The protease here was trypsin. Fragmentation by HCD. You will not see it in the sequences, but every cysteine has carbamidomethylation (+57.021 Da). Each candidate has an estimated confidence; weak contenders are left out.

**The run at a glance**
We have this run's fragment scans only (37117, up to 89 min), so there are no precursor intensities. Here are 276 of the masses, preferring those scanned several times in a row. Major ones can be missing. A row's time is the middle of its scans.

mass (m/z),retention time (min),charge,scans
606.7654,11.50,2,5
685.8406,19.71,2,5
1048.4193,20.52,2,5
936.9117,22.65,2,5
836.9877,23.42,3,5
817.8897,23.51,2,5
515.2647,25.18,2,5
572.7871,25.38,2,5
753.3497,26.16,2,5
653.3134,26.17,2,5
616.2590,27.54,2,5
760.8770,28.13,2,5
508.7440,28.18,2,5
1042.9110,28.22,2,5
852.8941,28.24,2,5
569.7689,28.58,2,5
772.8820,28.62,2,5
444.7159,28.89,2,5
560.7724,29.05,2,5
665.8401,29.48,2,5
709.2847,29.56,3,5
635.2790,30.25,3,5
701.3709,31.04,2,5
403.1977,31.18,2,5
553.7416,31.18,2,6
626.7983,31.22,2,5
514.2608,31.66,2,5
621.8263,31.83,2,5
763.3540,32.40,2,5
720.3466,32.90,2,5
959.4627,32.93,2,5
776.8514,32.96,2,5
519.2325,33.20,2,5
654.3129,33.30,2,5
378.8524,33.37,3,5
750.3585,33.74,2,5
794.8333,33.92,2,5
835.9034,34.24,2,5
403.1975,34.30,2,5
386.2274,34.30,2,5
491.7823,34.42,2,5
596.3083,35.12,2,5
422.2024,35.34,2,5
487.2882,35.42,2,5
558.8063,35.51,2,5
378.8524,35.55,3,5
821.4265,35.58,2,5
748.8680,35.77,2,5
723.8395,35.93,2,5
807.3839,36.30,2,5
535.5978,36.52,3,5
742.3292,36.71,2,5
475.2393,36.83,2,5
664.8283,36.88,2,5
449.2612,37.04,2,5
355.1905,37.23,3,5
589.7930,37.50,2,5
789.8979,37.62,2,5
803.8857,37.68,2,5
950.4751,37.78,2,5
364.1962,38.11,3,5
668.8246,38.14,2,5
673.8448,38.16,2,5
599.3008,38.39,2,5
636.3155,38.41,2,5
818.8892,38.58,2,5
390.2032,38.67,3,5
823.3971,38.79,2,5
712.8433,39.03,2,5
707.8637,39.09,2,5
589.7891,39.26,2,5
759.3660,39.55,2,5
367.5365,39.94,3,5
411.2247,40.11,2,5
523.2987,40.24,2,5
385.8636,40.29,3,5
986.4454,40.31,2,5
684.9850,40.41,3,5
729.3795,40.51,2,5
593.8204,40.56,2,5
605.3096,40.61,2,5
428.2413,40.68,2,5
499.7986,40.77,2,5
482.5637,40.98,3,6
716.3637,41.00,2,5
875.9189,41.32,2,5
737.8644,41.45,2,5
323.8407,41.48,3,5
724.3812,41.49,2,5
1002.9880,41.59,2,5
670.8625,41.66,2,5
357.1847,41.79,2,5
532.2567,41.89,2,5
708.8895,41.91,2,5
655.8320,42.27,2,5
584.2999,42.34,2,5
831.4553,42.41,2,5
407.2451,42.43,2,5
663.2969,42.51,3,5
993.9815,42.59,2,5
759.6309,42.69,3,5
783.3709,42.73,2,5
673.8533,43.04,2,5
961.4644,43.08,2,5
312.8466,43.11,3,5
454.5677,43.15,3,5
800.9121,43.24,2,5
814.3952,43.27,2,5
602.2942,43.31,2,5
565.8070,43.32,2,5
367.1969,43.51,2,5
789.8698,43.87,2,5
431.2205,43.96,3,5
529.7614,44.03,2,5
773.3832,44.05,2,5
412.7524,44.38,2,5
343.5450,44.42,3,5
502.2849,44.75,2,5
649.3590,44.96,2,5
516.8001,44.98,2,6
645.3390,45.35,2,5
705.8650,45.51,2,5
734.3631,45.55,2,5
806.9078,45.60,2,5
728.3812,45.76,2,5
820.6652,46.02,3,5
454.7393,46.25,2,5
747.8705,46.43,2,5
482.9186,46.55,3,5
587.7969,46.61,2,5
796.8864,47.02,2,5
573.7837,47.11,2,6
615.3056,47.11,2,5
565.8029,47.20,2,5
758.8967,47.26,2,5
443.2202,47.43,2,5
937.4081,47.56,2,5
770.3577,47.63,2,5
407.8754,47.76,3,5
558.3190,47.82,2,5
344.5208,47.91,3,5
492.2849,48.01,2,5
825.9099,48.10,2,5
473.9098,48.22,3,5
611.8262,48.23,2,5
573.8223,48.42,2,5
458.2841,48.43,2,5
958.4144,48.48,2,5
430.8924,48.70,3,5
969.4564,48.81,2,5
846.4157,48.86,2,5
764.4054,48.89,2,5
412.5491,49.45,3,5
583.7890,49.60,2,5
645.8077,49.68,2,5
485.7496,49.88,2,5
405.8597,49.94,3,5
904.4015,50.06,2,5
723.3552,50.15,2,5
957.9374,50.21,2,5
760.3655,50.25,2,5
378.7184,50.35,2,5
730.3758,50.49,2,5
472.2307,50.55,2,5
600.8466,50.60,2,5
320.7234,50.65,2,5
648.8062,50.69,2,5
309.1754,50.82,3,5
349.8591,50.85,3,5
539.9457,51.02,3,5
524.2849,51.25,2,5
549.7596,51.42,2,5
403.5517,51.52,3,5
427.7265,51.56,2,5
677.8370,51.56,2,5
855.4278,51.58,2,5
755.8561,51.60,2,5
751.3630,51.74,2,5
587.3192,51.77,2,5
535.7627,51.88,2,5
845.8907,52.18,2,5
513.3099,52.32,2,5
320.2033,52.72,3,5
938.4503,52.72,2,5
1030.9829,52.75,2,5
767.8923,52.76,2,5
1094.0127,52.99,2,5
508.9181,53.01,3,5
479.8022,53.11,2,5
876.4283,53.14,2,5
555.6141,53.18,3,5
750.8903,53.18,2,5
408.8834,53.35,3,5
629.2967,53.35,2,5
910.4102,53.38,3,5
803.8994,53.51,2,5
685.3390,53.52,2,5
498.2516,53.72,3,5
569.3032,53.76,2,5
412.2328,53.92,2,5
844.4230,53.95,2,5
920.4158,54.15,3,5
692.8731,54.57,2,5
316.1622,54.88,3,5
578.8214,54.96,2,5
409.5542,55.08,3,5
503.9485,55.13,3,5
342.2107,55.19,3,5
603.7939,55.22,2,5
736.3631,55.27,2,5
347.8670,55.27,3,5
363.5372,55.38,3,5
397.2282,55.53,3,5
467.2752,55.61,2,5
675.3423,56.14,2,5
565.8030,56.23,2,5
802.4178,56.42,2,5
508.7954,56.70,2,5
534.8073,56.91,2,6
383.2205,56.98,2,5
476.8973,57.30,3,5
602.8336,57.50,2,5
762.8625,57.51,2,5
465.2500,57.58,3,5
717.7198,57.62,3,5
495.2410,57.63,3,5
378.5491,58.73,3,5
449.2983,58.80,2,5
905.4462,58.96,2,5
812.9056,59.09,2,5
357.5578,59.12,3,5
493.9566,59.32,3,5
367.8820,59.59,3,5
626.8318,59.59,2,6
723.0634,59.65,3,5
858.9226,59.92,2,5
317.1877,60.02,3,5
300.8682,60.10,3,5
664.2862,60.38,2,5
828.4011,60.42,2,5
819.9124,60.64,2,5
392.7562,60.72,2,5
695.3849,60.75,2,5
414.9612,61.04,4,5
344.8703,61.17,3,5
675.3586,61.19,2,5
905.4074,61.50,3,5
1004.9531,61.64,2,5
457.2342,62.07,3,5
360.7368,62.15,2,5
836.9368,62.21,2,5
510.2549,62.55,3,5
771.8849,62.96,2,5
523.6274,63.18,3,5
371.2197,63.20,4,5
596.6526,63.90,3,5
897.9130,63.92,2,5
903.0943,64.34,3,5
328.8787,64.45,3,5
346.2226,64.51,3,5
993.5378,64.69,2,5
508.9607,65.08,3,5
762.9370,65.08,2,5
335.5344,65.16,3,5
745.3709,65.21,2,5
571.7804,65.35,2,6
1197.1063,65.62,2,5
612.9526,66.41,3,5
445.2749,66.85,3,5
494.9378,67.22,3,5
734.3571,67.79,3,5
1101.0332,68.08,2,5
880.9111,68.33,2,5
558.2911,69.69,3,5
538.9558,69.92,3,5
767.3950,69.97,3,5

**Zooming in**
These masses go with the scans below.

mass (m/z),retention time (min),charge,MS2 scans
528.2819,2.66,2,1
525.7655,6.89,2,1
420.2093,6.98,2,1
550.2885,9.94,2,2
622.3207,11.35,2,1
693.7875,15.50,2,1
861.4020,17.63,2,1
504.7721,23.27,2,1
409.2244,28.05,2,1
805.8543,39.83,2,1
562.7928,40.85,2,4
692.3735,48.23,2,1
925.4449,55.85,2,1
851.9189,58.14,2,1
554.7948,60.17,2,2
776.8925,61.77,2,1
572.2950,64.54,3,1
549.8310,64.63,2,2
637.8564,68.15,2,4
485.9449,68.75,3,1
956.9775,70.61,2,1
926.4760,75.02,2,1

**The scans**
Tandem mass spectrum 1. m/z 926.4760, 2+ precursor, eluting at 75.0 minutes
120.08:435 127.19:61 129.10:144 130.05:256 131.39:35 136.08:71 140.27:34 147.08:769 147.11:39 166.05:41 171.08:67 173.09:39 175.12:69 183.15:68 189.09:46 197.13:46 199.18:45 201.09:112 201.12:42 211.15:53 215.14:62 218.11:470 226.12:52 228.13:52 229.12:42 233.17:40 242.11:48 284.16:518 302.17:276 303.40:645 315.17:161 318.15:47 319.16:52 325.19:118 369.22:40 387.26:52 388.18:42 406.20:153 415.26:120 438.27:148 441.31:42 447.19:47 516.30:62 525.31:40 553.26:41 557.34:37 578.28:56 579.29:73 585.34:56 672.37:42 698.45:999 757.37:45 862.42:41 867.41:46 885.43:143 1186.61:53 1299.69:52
Rank 1: STLITDGSSPINLFSTAQ - high
Peak annotations: 147.08 y1; 218.11 y2; 319.16 y3; 406.20 y4; 553.26 y5; 189.09 b2; 302.17 b3; 415.26 b4; 516.30 b5; 862.42 b9; 1186.61 b12; 1299.69 b13; 130.05 y1-17; 201.09 y2-17; 388.18 y4-18; 171.08 b2-18; 284.16 b3-18; 757.37 b8-18; 387.26 a4; 173.09 int(TA); 183.15 int(PI-28); 197.13 int(TL-18); 211.15 int(PI); 215.14 int(TL); 228.13 int(IN); 325.19 int(PIN); 438.27 int(PINL); 585.34 int(PINLF); 672.37 int(PINLFS); 120.08 immonium F

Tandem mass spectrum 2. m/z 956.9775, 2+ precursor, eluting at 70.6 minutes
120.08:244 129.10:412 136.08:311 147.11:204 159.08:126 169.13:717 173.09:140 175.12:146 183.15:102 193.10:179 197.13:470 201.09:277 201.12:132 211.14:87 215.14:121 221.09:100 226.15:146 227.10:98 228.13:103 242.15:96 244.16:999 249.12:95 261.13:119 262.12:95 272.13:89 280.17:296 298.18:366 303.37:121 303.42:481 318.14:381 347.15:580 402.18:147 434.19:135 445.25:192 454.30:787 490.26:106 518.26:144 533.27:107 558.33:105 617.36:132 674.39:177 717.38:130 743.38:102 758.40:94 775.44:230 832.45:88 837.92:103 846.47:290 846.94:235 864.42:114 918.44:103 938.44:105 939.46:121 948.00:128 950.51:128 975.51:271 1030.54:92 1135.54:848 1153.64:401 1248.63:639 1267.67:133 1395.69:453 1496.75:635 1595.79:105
Rank 1: GYPVTFLCEATGYPLPK - high
Peak annotations: 147.11 y1; 244.16 y2; 454.30 y4; 617.36 y5; 674.39 y6; 775.44 y7; 846.47 y8; 975.51 y9; 1135.54 y10; 1248.63 y11; 1395.69 y12; 1496.75 y13; 846.94 y15^2+; 221.09 b2; 318.14 b3; 518.26 b5; 938.44 b8; 129.10 y1-18; 226.15 y2-18; 758.40 y7-17; 837.92 y15-18^2+; 193.10 a2; 490.26 a5; 159.08 int(TG); 169.13 int(PV-28); 173.09 int(AT); 183.15 int(PL-28); 197.13 int(PV); 201.09 int(EA); 201.12 int(VT); 211.14 int(PL); 249.12 int(TF); 261.13 int(YP); 280.17 int(PVT-18); 298.18 int(PVT); 445.25 int(PVTF); 558.33 int(PVTFL); 120.08 immonium F; 136.08 immonium Y

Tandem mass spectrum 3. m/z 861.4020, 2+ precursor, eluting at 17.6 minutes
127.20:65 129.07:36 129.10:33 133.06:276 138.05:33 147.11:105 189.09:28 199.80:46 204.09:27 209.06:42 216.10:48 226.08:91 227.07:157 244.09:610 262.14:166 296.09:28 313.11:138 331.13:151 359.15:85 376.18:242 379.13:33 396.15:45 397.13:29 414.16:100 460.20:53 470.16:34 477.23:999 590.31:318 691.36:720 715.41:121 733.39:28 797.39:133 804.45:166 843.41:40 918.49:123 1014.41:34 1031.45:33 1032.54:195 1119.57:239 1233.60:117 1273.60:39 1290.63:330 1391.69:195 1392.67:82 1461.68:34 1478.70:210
Rank 1: DQSTGNSNNITITNDK - high
Peak annotations: 147.11 y1; 262.14 y2; 376.18 y3; 477.23 y4; 590.31 y5; 691.36 y6; 804.45 y7; 918.49 y8; 1032.54 y9; 1119.57 y10; 1233.60 y11; 1290.63 y12; 1391.69 y13; 1478.70 y14; 244.09 b2; 331.13 b3; 1031.45 b10; 129.10 y1-18; 359.15 y3-17; 460.20 y4-17; 1273.60 y12-17; 1461.68 y14-17; 226.08 b2-18; 227.07 b2-17; 313.11 b3-18; 414.16 b4-18; 1014.41 b10-17; 216.10 a2; 189.09 int(ST)

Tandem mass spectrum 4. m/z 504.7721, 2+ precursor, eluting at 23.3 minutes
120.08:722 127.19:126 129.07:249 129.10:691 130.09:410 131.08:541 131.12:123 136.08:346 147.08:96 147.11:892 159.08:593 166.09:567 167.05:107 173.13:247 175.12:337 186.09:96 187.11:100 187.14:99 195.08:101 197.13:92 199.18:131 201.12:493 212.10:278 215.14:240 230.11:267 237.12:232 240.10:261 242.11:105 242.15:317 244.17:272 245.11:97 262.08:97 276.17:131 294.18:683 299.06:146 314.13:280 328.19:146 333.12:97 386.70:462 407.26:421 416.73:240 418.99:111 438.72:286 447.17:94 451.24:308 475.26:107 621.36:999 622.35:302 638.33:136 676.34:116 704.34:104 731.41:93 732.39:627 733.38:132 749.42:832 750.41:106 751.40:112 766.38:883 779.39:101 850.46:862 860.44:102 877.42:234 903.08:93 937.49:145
Rank 1: ASTQDVLFK - high
Peak annotations: 147.11 y1; 294.18 y2; 407.26 y3; 621.36 y5; 749.42 y6; 850.46 y7; 937.49 y8; 159.08 b2; 129.10 y1-18; 130.09 y1-17; 731.41 y6-18; 732.39 y6-17; 416.73 y7-18^2+; 242.11 b3-18; 131.08 a2; 212.10 int(TQ-18); 230.11 int(TQ); 328.19 int(DVL); 120.08 immonium F

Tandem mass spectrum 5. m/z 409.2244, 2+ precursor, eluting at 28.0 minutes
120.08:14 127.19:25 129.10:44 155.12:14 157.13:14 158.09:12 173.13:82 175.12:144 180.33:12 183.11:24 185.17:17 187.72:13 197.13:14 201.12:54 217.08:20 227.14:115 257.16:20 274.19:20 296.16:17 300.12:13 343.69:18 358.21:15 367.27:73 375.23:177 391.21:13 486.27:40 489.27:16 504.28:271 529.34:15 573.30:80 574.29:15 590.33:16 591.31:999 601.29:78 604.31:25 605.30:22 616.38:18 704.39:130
Rank 1: [Acetyl]-ALSETVR - high
Peak annotations: 175.12 y1; 274.19 y2; 375.23 y3; 504.28 y4; 591.31 y5; 296.16 y5^2+; 704.39 y6; 227.14 b2; 158.09 y1-17; 257.16 y2-17; 358.21 y3-17; 486.27 y4-18; 573.30 y5-18; 343.69 y6-18^2+; 173.13 int(LS-28); 183.11 int(LS-18); 201.12 int(LS); 217.08 int(SE)

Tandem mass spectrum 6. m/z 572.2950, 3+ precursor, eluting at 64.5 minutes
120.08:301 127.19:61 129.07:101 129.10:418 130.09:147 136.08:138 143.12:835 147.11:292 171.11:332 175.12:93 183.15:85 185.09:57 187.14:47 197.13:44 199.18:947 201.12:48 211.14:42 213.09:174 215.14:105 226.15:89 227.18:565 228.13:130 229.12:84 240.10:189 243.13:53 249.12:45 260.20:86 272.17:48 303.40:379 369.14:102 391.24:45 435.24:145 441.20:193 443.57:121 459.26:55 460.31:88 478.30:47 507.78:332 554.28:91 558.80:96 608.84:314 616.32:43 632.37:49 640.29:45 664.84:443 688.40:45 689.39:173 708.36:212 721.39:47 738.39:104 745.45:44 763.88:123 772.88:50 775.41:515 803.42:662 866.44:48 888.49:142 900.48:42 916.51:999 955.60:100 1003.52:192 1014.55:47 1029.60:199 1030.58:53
Rank 1: GLESPDIDLPKDYPR - high
Peak annotations: 175.12 y1; 272.17 y2; 435.24 y3; 775.41 y6; 888.49 y7; 1003.52 y8; 558.80 y9^2+; 616.32 y10^2+; 664.84 y11^2+; 708.36 y12^2+; 772.88 y13^2+; 171.11 b2; 763.88 y13-18^2+; 143.12 a2; 441.20 int(PDID); 554.28 int(PDIDL); 136.08 immonium Y
Likely also present: ILLNNDSLLK, 2+, precursor 571.85. Ions: 147.11 y1; 227.18 b2; 260.20 y2; 460.31 y4; 803.42 y7; 916.51 y8; 1029.60 y9

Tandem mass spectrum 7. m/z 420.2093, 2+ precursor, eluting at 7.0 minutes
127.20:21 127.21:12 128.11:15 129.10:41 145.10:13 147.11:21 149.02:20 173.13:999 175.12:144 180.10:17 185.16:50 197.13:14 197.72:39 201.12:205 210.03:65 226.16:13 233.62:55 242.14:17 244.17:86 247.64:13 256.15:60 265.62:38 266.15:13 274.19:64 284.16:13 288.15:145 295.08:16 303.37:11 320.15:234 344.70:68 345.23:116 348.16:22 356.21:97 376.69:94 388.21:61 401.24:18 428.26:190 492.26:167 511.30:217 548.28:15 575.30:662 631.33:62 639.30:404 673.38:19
Rank 1: SLM[Oxidation]M[Oxidation]AVR - fairly high
Peak annotations: 175.12 y1; 274.19 y2; 345.23 y3; 492.26 y4; 639.30 y5; 320.15 y5^2+; 376.69 y6^2+; 201.12 b2; 348.16 b3; 428.26 y4-64; 575.30 y5-64; 288.15 y5-64^2+; 344.70 y6-64^2+; 284.16 b3-64; 173.13 a2; 388.21 prec-64^2+; 295.08 int(M[Oxidation]M[Oxidation])

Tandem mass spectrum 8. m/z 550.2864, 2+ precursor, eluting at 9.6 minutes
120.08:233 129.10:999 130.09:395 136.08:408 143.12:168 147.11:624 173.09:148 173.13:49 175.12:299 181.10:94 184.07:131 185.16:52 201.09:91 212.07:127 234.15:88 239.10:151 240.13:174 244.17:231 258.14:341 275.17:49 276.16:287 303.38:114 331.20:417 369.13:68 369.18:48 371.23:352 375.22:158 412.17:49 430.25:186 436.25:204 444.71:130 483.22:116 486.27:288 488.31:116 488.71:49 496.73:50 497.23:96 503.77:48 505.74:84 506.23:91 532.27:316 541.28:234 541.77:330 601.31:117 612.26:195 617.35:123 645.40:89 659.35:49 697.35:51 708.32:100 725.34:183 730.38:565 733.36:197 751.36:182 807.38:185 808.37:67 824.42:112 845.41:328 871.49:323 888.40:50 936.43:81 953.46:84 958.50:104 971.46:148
Rank 1: [Gln->pyro-Glu]-QEKNELVEK - high
Peak annotations: 147.11 y1; 276.16 y2; 375.22 y3; 488.31 y4; 617.35 y5; 430.25 y7^2+; 369.18 b3; 483.22 b4; 612.26 b5; 725.34 b6; 824.42 b7; 953.46 b8; 129.10 y1-18; 130.09 y1-17; 258.14 y2-18; 708.32 b6-17; 936.43 b8-17; 697.35 a6; 541.28 prec-18^2+; 541.77 prec-17^2+

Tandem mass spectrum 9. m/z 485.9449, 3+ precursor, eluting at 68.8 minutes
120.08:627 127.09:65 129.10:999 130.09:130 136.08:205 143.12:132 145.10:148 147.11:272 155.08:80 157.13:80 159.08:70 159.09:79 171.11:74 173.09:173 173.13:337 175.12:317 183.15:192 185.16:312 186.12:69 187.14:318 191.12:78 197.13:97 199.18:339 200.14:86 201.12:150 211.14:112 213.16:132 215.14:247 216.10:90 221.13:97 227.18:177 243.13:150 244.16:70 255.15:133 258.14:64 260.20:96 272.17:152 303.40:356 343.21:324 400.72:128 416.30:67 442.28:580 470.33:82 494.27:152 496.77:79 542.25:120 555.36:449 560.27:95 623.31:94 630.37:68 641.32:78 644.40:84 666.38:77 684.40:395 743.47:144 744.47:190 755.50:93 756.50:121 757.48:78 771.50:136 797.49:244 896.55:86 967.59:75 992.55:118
Rank 1: ATSSAAAVLEIVAPR - high
Peak annotations: 175.12 y1; 272.17 y2; 343.21 y3; 442.28 y4; 555.36 y5; 684.40 y6; 797.49 y7; 896.55 y8; 967.59 y9; 173.09 b2; 560.27 b7; 255.15 y2-17; 666.38 y6-18; 155.08 b2-18; 542.25 b7-18; 641.32 b8-18; 145.10 a2

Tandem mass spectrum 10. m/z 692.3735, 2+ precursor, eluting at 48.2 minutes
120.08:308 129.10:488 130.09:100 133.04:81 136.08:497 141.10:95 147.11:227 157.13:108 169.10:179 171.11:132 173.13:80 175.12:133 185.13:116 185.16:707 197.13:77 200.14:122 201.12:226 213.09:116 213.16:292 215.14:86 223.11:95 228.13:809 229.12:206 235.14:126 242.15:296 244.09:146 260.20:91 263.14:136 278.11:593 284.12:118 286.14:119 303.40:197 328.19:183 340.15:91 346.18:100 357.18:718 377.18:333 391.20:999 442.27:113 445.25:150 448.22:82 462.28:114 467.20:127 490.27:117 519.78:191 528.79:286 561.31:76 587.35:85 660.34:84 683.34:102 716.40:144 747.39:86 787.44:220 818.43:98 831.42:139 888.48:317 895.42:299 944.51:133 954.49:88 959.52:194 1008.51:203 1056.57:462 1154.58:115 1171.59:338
Rank 1: VIDPATAENVNLK - fairly high
Peak annotations: 147.11 y1; 260.20 y2; 587.35 y5; 716.40 y6; 787.44 y7; 888.48 y8; 959.52 y9; 1056.57 y10; 528.79 y10^2+; 1171.59 y11; 213.16 b2; 328.19 b3; 129.10 y1-18; 130.09 y1-17; 519.78 y10-18^2+; 1154.58 y11-17; 185.16 a2; 284.12 int(DPA)
Likely also present: YNVLGTNSIM[Oxidation]EK, 2+, precursor 692.84. Ions: 278.11 b2; 377.18 b3; 490.27 b4; 895.42 y8; 1008.51 y9

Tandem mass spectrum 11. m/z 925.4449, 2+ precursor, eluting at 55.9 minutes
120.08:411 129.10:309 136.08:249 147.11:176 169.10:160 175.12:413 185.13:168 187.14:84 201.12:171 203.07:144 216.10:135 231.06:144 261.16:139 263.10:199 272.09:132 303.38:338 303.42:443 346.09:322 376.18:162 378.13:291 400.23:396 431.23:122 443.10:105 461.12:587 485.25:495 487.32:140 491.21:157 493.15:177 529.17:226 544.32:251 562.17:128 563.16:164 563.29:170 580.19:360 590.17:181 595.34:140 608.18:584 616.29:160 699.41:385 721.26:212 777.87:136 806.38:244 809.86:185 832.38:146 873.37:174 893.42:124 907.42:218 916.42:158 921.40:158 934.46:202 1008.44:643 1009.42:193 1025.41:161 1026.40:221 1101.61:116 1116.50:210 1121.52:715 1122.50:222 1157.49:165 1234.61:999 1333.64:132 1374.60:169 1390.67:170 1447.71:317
Rank 1: SDSLGGVIISDNEYPQR - fairly high
Peak annotations: 175.12 y1; 400.23 y3; 563.29 y4; 806.38 y6; 921.40 y7; 1008.44 y8; 1121.52 y9; 1234.61 y10; 1447.71 y13; 203.07 b2; 616.29 b7; 272.09 b3-18; 136.08 immonium Y

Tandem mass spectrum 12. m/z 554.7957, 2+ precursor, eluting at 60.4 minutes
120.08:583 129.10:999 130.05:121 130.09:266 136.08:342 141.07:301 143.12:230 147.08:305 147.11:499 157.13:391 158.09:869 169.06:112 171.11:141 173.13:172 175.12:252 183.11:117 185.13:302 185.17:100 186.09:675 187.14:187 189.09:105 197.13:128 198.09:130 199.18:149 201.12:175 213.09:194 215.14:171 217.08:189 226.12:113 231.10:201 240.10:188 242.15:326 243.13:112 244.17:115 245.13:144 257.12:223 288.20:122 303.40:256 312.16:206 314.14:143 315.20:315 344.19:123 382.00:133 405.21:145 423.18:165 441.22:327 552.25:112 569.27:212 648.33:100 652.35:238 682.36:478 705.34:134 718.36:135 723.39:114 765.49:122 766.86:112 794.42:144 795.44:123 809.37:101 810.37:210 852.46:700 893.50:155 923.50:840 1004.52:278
Rank 1: NAAGIIQYMK - high
Peak annotations: 147.11 y1; 441.22 y3; 569.27 y4; 682.36 y5; 795.44 y6; 852.46 y7; 923.50 y8; 186.09 b2; 257.12 b3; 314.14 b4; 129.10 y1-18; 130.09 y1-17; 552.25 y4-17; 169.06 b2-17; 240.10 b3-17; 158.09 a2; 242.15 int(AGI); 405.21 int(IQY); 136.08 immonium Y

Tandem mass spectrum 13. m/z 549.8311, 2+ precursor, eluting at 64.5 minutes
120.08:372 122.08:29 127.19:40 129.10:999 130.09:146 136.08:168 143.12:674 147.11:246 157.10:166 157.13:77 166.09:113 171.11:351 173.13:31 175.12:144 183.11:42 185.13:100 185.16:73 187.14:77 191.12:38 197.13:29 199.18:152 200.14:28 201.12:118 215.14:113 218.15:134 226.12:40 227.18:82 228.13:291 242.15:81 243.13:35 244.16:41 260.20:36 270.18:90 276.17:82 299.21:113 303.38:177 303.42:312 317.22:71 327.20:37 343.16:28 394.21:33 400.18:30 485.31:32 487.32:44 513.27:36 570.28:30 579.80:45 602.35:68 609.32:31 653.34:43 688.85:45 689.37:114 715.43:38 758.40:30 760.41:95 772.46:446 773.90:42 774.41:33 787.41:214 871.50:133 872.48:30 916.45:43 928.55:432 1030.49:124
Rank 1: AVGVGIDNLIK - high
Peak annotations: 147.11 y1; 260.20 y2; 487.32 y4; 602.35 y5; 715.43 y6; 772.46 y7; 928.55 y9; 171.11 b2; 228.13 b3; 327.20 b4; 129.10 y1-18; 130.09 y1-17; 143.12 a2; 200.14 a3; 299.21 a4; 343.16 int(IDN)
Likely also present: VGLAFKNEPNCVVAK, 3+, precursor 549.30. Ions: 157.10 b2; 218.15 y2; 270.18 b3; 317.22 y3; 787.41 y7; 1030.49 y9

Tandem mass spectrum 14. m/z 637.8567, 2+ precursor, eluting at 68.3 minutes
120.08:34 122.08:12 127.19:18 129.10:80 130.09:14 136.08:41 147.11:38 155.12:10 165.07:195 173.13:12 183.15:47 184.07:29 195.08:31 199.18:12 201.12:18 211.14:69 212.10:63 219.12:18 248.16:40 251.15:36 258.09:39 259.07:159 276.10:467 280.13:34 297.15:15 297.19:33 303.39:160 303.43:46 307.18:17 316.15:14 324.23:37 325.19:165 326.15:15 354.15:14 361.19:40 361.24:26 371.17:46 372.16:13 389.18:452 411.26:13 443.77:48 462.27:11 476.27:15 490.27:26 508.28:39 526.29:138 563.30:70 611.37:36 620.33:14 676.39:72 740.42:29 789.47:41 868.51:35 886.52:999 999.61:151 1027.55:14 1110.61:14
Rank 1: M[Oxidation]QIPLLSDITK - high
Peak annotations: 147.11 y1; 248.16 y2; 476.27 y4; 563.30 y5; 676.39 y6; 789.47 y7; 886.52 y8; 443.77 y8^2+; 999.61 y9; 276.10 b2; 389.18 b3; 1027.55 b9; 129.10 y1-18; 130.09 y1-17; 868.51 y8-18; 212.10 b2-64; 258.09 b2-18; 259.07 b2-17; 325.19 b3-64; 371.17 b3-18; 372.16 b3-17; 361.19 a3; 173.13 int(LS-28); 183.15 int(IP-28); 201.12 int(LS); 211.14 int(IP); 316.15 int(LSD); 324.23 int(IPL); 411.26 int(PLLS); 526.29 int(PLLSD)

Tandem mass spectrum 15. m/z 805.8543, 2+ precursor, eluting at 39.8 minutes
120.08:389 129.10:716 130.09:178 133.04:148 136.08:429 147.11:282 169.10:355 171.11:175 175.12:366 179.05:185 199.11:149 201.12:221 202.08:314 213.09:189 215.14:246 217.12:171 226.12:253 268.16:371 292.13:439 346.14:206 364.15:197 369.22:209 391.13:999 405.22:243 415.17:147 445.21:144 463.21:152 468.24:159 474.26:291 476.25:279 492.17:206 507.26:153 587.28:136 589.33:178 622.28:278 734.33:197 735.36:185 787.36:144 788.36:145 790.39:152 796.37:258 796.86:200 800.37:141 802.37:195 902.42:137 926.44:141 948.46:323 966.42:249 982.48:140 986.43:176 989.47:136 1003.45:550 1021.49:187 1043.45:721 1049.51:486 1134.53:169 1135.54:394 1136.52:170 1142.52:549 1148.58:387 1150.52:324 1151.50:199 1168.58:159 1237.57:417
Rank 1: LGECFGGSGNNDNLR as its M+1 isotope - fairly high
Peak annotations: 175.12 y1; 802.37 y7; 445.21 y8^2+; 1003.45 y10; 1150.52 y11; 171.11 b2; 986.43 y10-17; 796.86 prec-17^2+; 120.08 immonium F; 133.04 immonium C(cam)

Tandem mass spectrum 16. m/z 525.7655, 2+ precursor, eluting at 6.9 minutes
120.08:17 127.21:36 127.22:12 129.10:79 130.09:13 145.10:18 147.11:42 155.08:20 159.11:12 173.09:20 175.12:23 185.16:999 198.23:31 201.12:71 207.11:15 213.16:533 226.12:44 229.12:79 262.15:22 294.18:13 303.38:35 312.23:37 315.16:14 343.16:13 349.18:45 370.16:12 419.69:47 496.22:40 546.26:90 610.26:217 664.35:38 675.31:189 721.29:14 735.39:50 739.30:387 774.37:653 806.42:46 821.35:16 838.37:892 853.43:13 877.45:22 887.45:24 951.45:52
Rank 1: VIVENM[Oxidation]SSR - high
Peak annotations: 175.12 y1; 262.15 y2; 349.18 y3; 496.22 y4; 610.26 y5; 739.30 y6; 838.37 y7; 419.69 y7^2+; 951.45 y8; 213.16 b2; 312.23 b3; 546.26 y5-64; 675.31 y6-64; 721.29 y6-18; 774.37 y7-64; 887.45 y8-64; 185.16 a2; 201.12 int(VE-28); 229.12 int(VE); 343.16 int(VEN)

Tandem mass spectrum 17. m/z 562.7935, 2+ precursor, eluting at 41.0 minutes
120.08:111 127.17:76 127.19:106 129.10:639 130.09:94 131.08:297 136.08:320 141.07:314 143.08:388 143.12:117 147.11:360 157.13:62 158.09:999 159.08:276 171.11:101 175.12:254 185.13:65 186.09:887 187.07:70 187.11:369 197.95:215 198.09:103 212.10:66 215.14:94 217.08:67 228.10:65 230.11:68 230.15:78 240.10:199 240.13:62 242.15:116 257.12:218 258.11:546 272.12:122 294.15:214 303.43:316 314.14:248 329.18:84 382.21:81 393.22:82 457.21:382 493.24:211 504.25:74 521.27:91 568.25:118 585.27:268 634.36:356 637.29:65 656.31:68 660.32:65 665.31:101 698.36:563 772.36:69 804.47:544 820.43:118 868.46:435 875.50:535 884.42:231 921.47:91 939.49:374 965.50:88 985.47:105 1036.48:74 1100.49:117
Against scan 12, the neutral mass is about 16.00 Da heavier. Recurring here: that scan's b2, b3, b4 and y1. Moved by the same mass: scan 12's y3 to 457.21, y4 to 585.27, y5 to 698.36, y7 to 868.46, y8 to 939.49.
Rank 1: NAAGIIQYM[Oxidation]K - high
Peak annotations: 147.11 y1; 294.15 y2; 457.21 y3; 585.27 y4; 698.36 y5; 868.46 y7; 939.49 y8; 186.09 b2; 257.12 b3; 314.14 b4; 129.10 y1-18; 130.09 y1-17; 230.15 y2-64; 568.25 y4-17; 875.50 y8-64; 240.10 b3-17; 158.09 a2; 143.08 int(AA); 143.12 int(GI-28); 171.11 int(GI); 242.15 int(IQ); 136.08 immonium Y

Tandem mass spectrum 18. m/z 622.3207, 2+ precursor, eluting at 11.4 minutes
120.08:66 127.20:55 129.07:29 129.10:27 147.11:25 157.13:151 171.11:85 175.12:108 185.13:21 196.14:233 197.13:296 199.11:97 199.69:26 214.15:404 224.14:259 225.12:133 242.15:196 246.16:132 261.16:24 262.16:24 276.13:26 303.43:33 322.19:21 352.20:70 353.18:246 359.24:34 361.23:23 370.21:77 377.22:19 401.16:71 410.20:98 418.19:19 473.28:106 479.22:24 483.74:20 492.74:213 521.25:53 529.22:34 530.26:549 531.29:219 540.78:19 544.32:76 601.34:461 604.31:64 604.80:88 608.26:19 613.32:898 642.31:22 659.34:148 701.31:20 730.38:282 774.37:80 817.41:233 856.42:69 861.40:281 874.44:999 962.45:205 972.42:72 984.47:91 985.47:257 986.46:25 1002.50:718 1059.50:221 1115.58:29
Rank 1: QLQGSEGANIAR - high
Peak annotations: 175.12 y1; 246.16 y2; 359.24 y3; 473.28 y4; 544.32 y5; 601.34 y6; 730.38 y7; 817.41 y8; 874.44 y9; 1002.50 y10; 1115.58 y11; 242.15 b2; 370.21 b3; 856.42 y9-18; 985.47 y10-17; 492.74 y10-18^2+; 224.14 b2-18; 225.12 b2-17; 352.20 b3-18; 353.18 b3-17; 410.20 b4-17; 214.15 a2; 613.32 prec-18^2+; 129.07 int(GA); 157.13 int(IA-28); 185.13 int(IA)

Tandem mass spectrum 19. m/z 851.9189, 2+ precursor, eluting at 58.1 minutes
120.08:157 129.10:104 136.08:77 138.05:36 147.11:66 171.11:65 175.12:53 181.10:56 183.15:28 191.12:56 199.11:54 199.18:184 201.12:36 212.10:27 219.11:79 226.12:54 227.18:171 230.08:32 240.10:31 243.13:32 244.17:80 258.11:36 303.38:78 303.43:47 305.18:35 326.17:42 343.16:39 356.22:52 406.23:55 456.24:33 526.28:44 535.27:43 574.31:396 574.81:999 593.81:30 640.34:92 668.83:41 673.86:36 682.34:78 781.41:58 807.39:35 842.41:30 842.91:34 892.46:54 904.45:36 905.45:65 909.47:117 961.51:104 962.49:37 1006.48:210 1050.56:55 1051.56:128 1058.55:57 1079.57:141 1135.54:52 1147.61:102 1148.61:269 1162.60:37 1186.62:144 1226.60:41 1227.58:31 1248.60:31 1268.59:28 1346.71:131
Rank 1: FAQQM[Oxidation]GIQVFETSAK as its M+2 isotope - medium; else FAEQM[Oxidation]GIQVFETSAK as its M+1 isotope - very low; else FAQ[Deamidated]QM[Oxidation]GIQVFETSAK as its M+1 isotope - very low; else FAQQ[Deamidated]M[Oxidation]GIQVFETSAK as its M+1 isotope - very low
Peak annotations for the leading candidate: 147.11 y1; 305.18 y3; 406.23 y4; 535.27 y5; 682.34 y6; 781.41 y7; 909.47 y8; 1079.57 y10; 1226.60 y11; 219.11 b2; 129.10 y1-18; 201.12 y2-17; 668.83 y12-18^2+; 191.12 a2; 842.41 prec-17^2+; 120.08 immonium F; 842.91 prec-17^2+ 13C

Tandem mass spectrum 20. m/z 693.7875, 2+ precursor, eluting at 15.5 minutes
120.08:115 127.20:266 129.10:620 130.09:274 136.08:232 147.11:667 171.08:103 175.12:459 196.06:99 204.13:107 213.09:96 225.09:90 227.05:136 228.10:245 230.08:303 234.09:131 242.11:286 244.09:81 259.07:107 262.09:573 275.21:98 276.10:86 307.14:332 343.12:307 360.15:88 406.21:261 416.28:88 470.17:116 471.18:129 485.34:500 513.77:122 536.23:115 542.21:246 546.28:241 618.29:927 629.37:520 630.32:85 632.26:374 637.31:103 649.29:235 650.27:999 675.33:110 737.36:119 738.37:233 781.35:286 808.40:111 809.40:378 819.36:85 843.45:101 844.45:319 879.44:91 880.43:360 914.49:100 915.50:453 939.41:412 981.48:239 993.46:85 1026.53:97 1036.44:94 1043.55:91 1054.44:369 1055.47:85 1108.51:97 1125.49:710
Rank 1: TCADGTYPDVCK - high
Peak annotations: 147.11 y1; 307.14 y2; 406.21 y3; 618.29 y5; 781.35 y6; 939.41 y8; 1054.44 y9; 1125.49 y10; 262.09 b2; 129.10 y1-18; 130.09 y1-17; 1036.44 y9-18; 234.09 a2; 244.09 int(ADG); 136.08 immonium Y

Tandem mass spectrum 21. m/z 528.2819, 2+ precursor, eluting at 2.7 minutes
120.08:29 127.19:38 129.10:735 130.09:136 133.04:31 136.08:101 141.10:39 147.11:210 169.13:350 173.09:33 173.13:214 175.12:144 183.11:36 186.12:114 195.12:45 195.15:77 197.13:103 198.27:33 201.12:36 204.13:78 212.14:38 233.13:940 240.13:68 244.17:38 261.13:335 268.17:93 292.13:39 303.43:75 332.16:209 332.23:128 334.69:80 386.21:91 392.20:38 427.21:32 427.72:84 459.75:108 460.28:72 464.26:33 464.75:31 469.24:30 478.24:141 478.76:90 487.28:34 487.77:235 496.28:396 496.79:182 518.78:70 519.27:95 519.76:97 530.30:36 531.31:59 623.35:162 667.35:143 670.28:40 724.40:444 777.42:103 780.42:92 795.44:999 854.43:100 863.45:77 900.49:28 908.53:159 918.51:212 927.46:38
Rank 1: M[Oxidation]LATYQGKK - high
Peak annotations: 147.11 y1; 332.23 y3; 623.35 y5; 724.40 y6; 795.44 y7; 908.53 y8; 261.13 b2; 332.16 b3; 129.10 y1-18; 130.09 y1-17; 777.42 y7-18; 197.13 b2-64; 268.17 b3-64; 233.13 a2; 496.28 prec-64^2+; 519.27 prec-18^2+; 519.76 prec-17^2+; 173.09 int(AT); 186.12 int(GK); 292.13 int(YQ); 136.08 immonium Y

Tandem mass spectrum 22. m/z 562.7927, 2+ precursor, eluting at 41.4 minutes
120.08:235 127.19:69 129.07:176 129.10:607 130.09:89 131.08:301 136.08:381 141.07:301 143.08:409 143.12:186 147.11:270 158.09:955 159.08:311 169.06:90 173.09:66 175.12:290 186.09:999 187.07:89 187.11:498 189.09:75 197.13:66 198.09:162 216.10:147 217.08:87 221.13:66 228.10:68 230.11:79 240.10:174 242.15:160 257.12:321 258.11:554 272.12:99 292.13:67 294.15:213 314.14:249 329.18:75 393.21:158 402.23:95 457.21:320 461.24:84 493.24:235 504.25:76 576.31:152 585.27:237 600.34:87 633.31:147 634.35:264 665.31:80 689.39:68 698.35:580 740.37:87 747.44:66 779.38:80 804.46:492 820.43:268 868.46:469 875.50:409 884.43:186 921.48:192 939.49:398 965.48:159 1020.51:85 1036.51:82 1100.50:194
Same precursor as scan 17 and at about the same time. Recurring here: that scan's b4, y1, y2, y3, y4, y5, y7 and y8.
Rank 1: NAAGIIQYM[Oxidation]K - high
Peak annotations: 147.11 y1; 294.15 y2; 457.21 y3; 585.27 y4; 698.35 y5; 868.46 y7; 939.49 y8; 186.09 b2; 257.12 b3; 314.14 b4; 129.10 y1-18; 130.09 y1-17; 393.21 y3-64; 634.35 y5-64; 747.44 y6-64; 804.46 y7-64; 875.50 y8-64; 169.06 b2-17; 240.10 b3-17; 158.09 a2; 242.15 int(AGI); 136.08 immonium Y

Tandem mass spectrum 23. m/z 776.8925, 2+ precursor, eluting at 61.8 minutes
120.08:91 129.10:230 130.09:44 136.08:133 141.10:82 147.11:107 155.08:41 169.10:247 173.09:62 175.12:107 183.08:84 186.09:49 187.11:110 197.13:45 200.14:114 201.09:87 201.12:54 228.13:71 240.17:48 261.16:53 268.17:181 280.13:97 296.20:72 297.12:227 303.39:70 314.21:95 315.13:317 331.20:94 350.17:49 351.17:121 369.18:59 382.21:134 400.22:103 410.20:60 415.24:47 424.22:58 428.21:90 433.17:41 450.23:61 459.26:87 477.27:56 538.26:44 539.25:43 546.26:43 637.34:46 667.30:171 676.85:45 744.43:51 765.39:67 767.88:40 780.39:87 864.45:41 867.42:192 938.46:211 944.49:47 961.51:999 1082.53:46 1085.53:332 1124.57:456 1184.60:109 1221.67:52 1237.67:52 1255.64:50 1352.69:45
Rank 1: EAPAVFASIGADYNK - fairly high
Peak annotations: 147.11 y1; 261.16 y2; 424.22 y3; 539.25 y4; 667.30 y6; 780.39 y7; 867.42 y8; 938.46 y9; 1085.53 y10; 1184.60 y11; 1255.64 y12; 1352.69 y13; 676.85 y13^2+; 201.09 b2; 369.18 b4; 129.10 y1-18; 130.09 y1-17; 183.08 b2-18; 280.13 b3-18; 351.17 b4-18; 450.23 b5-18; 173.09 a2; 767.88 prec-18^2+; 268.17 int(PAV); 120.08 immonium F; 136.08 immonium Y
Likely also present: EANIYPVQVSFER, 2+, precursor 776.40. Ions: 175.12 y1; 315.13 b3; 428.21 b4; 538.26 y4; 765.39 y6; 961.51 y8; 1124.57 y9

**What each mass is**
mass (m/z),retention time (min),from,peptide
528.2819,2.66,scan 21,M[Oxidation]LATYQGKK
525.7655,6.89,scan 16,VIVENM[Oxidation]SSR
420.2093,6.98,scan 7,SLM[Oxidation]M[Oxidation]AVR
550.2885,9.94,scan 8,[Gln->pyro-Glu]-QEKNELVEK
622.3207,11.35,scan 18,QLQGSEGANIAR
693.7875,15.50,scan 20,TCADGTYPDVCK
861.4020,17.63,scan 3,DQSTGNSNNITITNDK
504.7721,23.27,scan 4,ASTQDVLFK
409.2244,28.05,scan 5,[Acetyl]-ALSETVR
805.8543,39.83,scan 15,LGECFGGSGNNDNLR as its M+1 isotope
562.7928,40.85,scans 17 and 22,NAAGIIQYM[Oxidation]K
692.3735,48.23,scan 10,VIDPATAENVNLK
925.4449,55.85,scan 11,SDSLGGVIISDNEYPQR
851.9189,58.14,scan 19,FAQQM[Oxidation]GIQVFETSAK as its M+2 isotope (uncertain)
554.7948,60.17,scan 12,NAAGIIQYMK
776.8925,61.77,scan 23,EAPAVFASIGADYNK
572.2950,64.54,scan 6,GLESPDIDLPKDYPR
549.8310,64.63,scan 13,AVGVGIDNLIK
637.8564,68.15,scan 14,M[Oxidation]QIPLLSDITK
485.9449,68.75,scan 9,ATSSAAAVLEIVAPR
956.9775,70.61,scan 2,GYPVTFLCEATGYPLPK
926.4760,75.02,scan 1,STLITDGSSPINLFSTAQ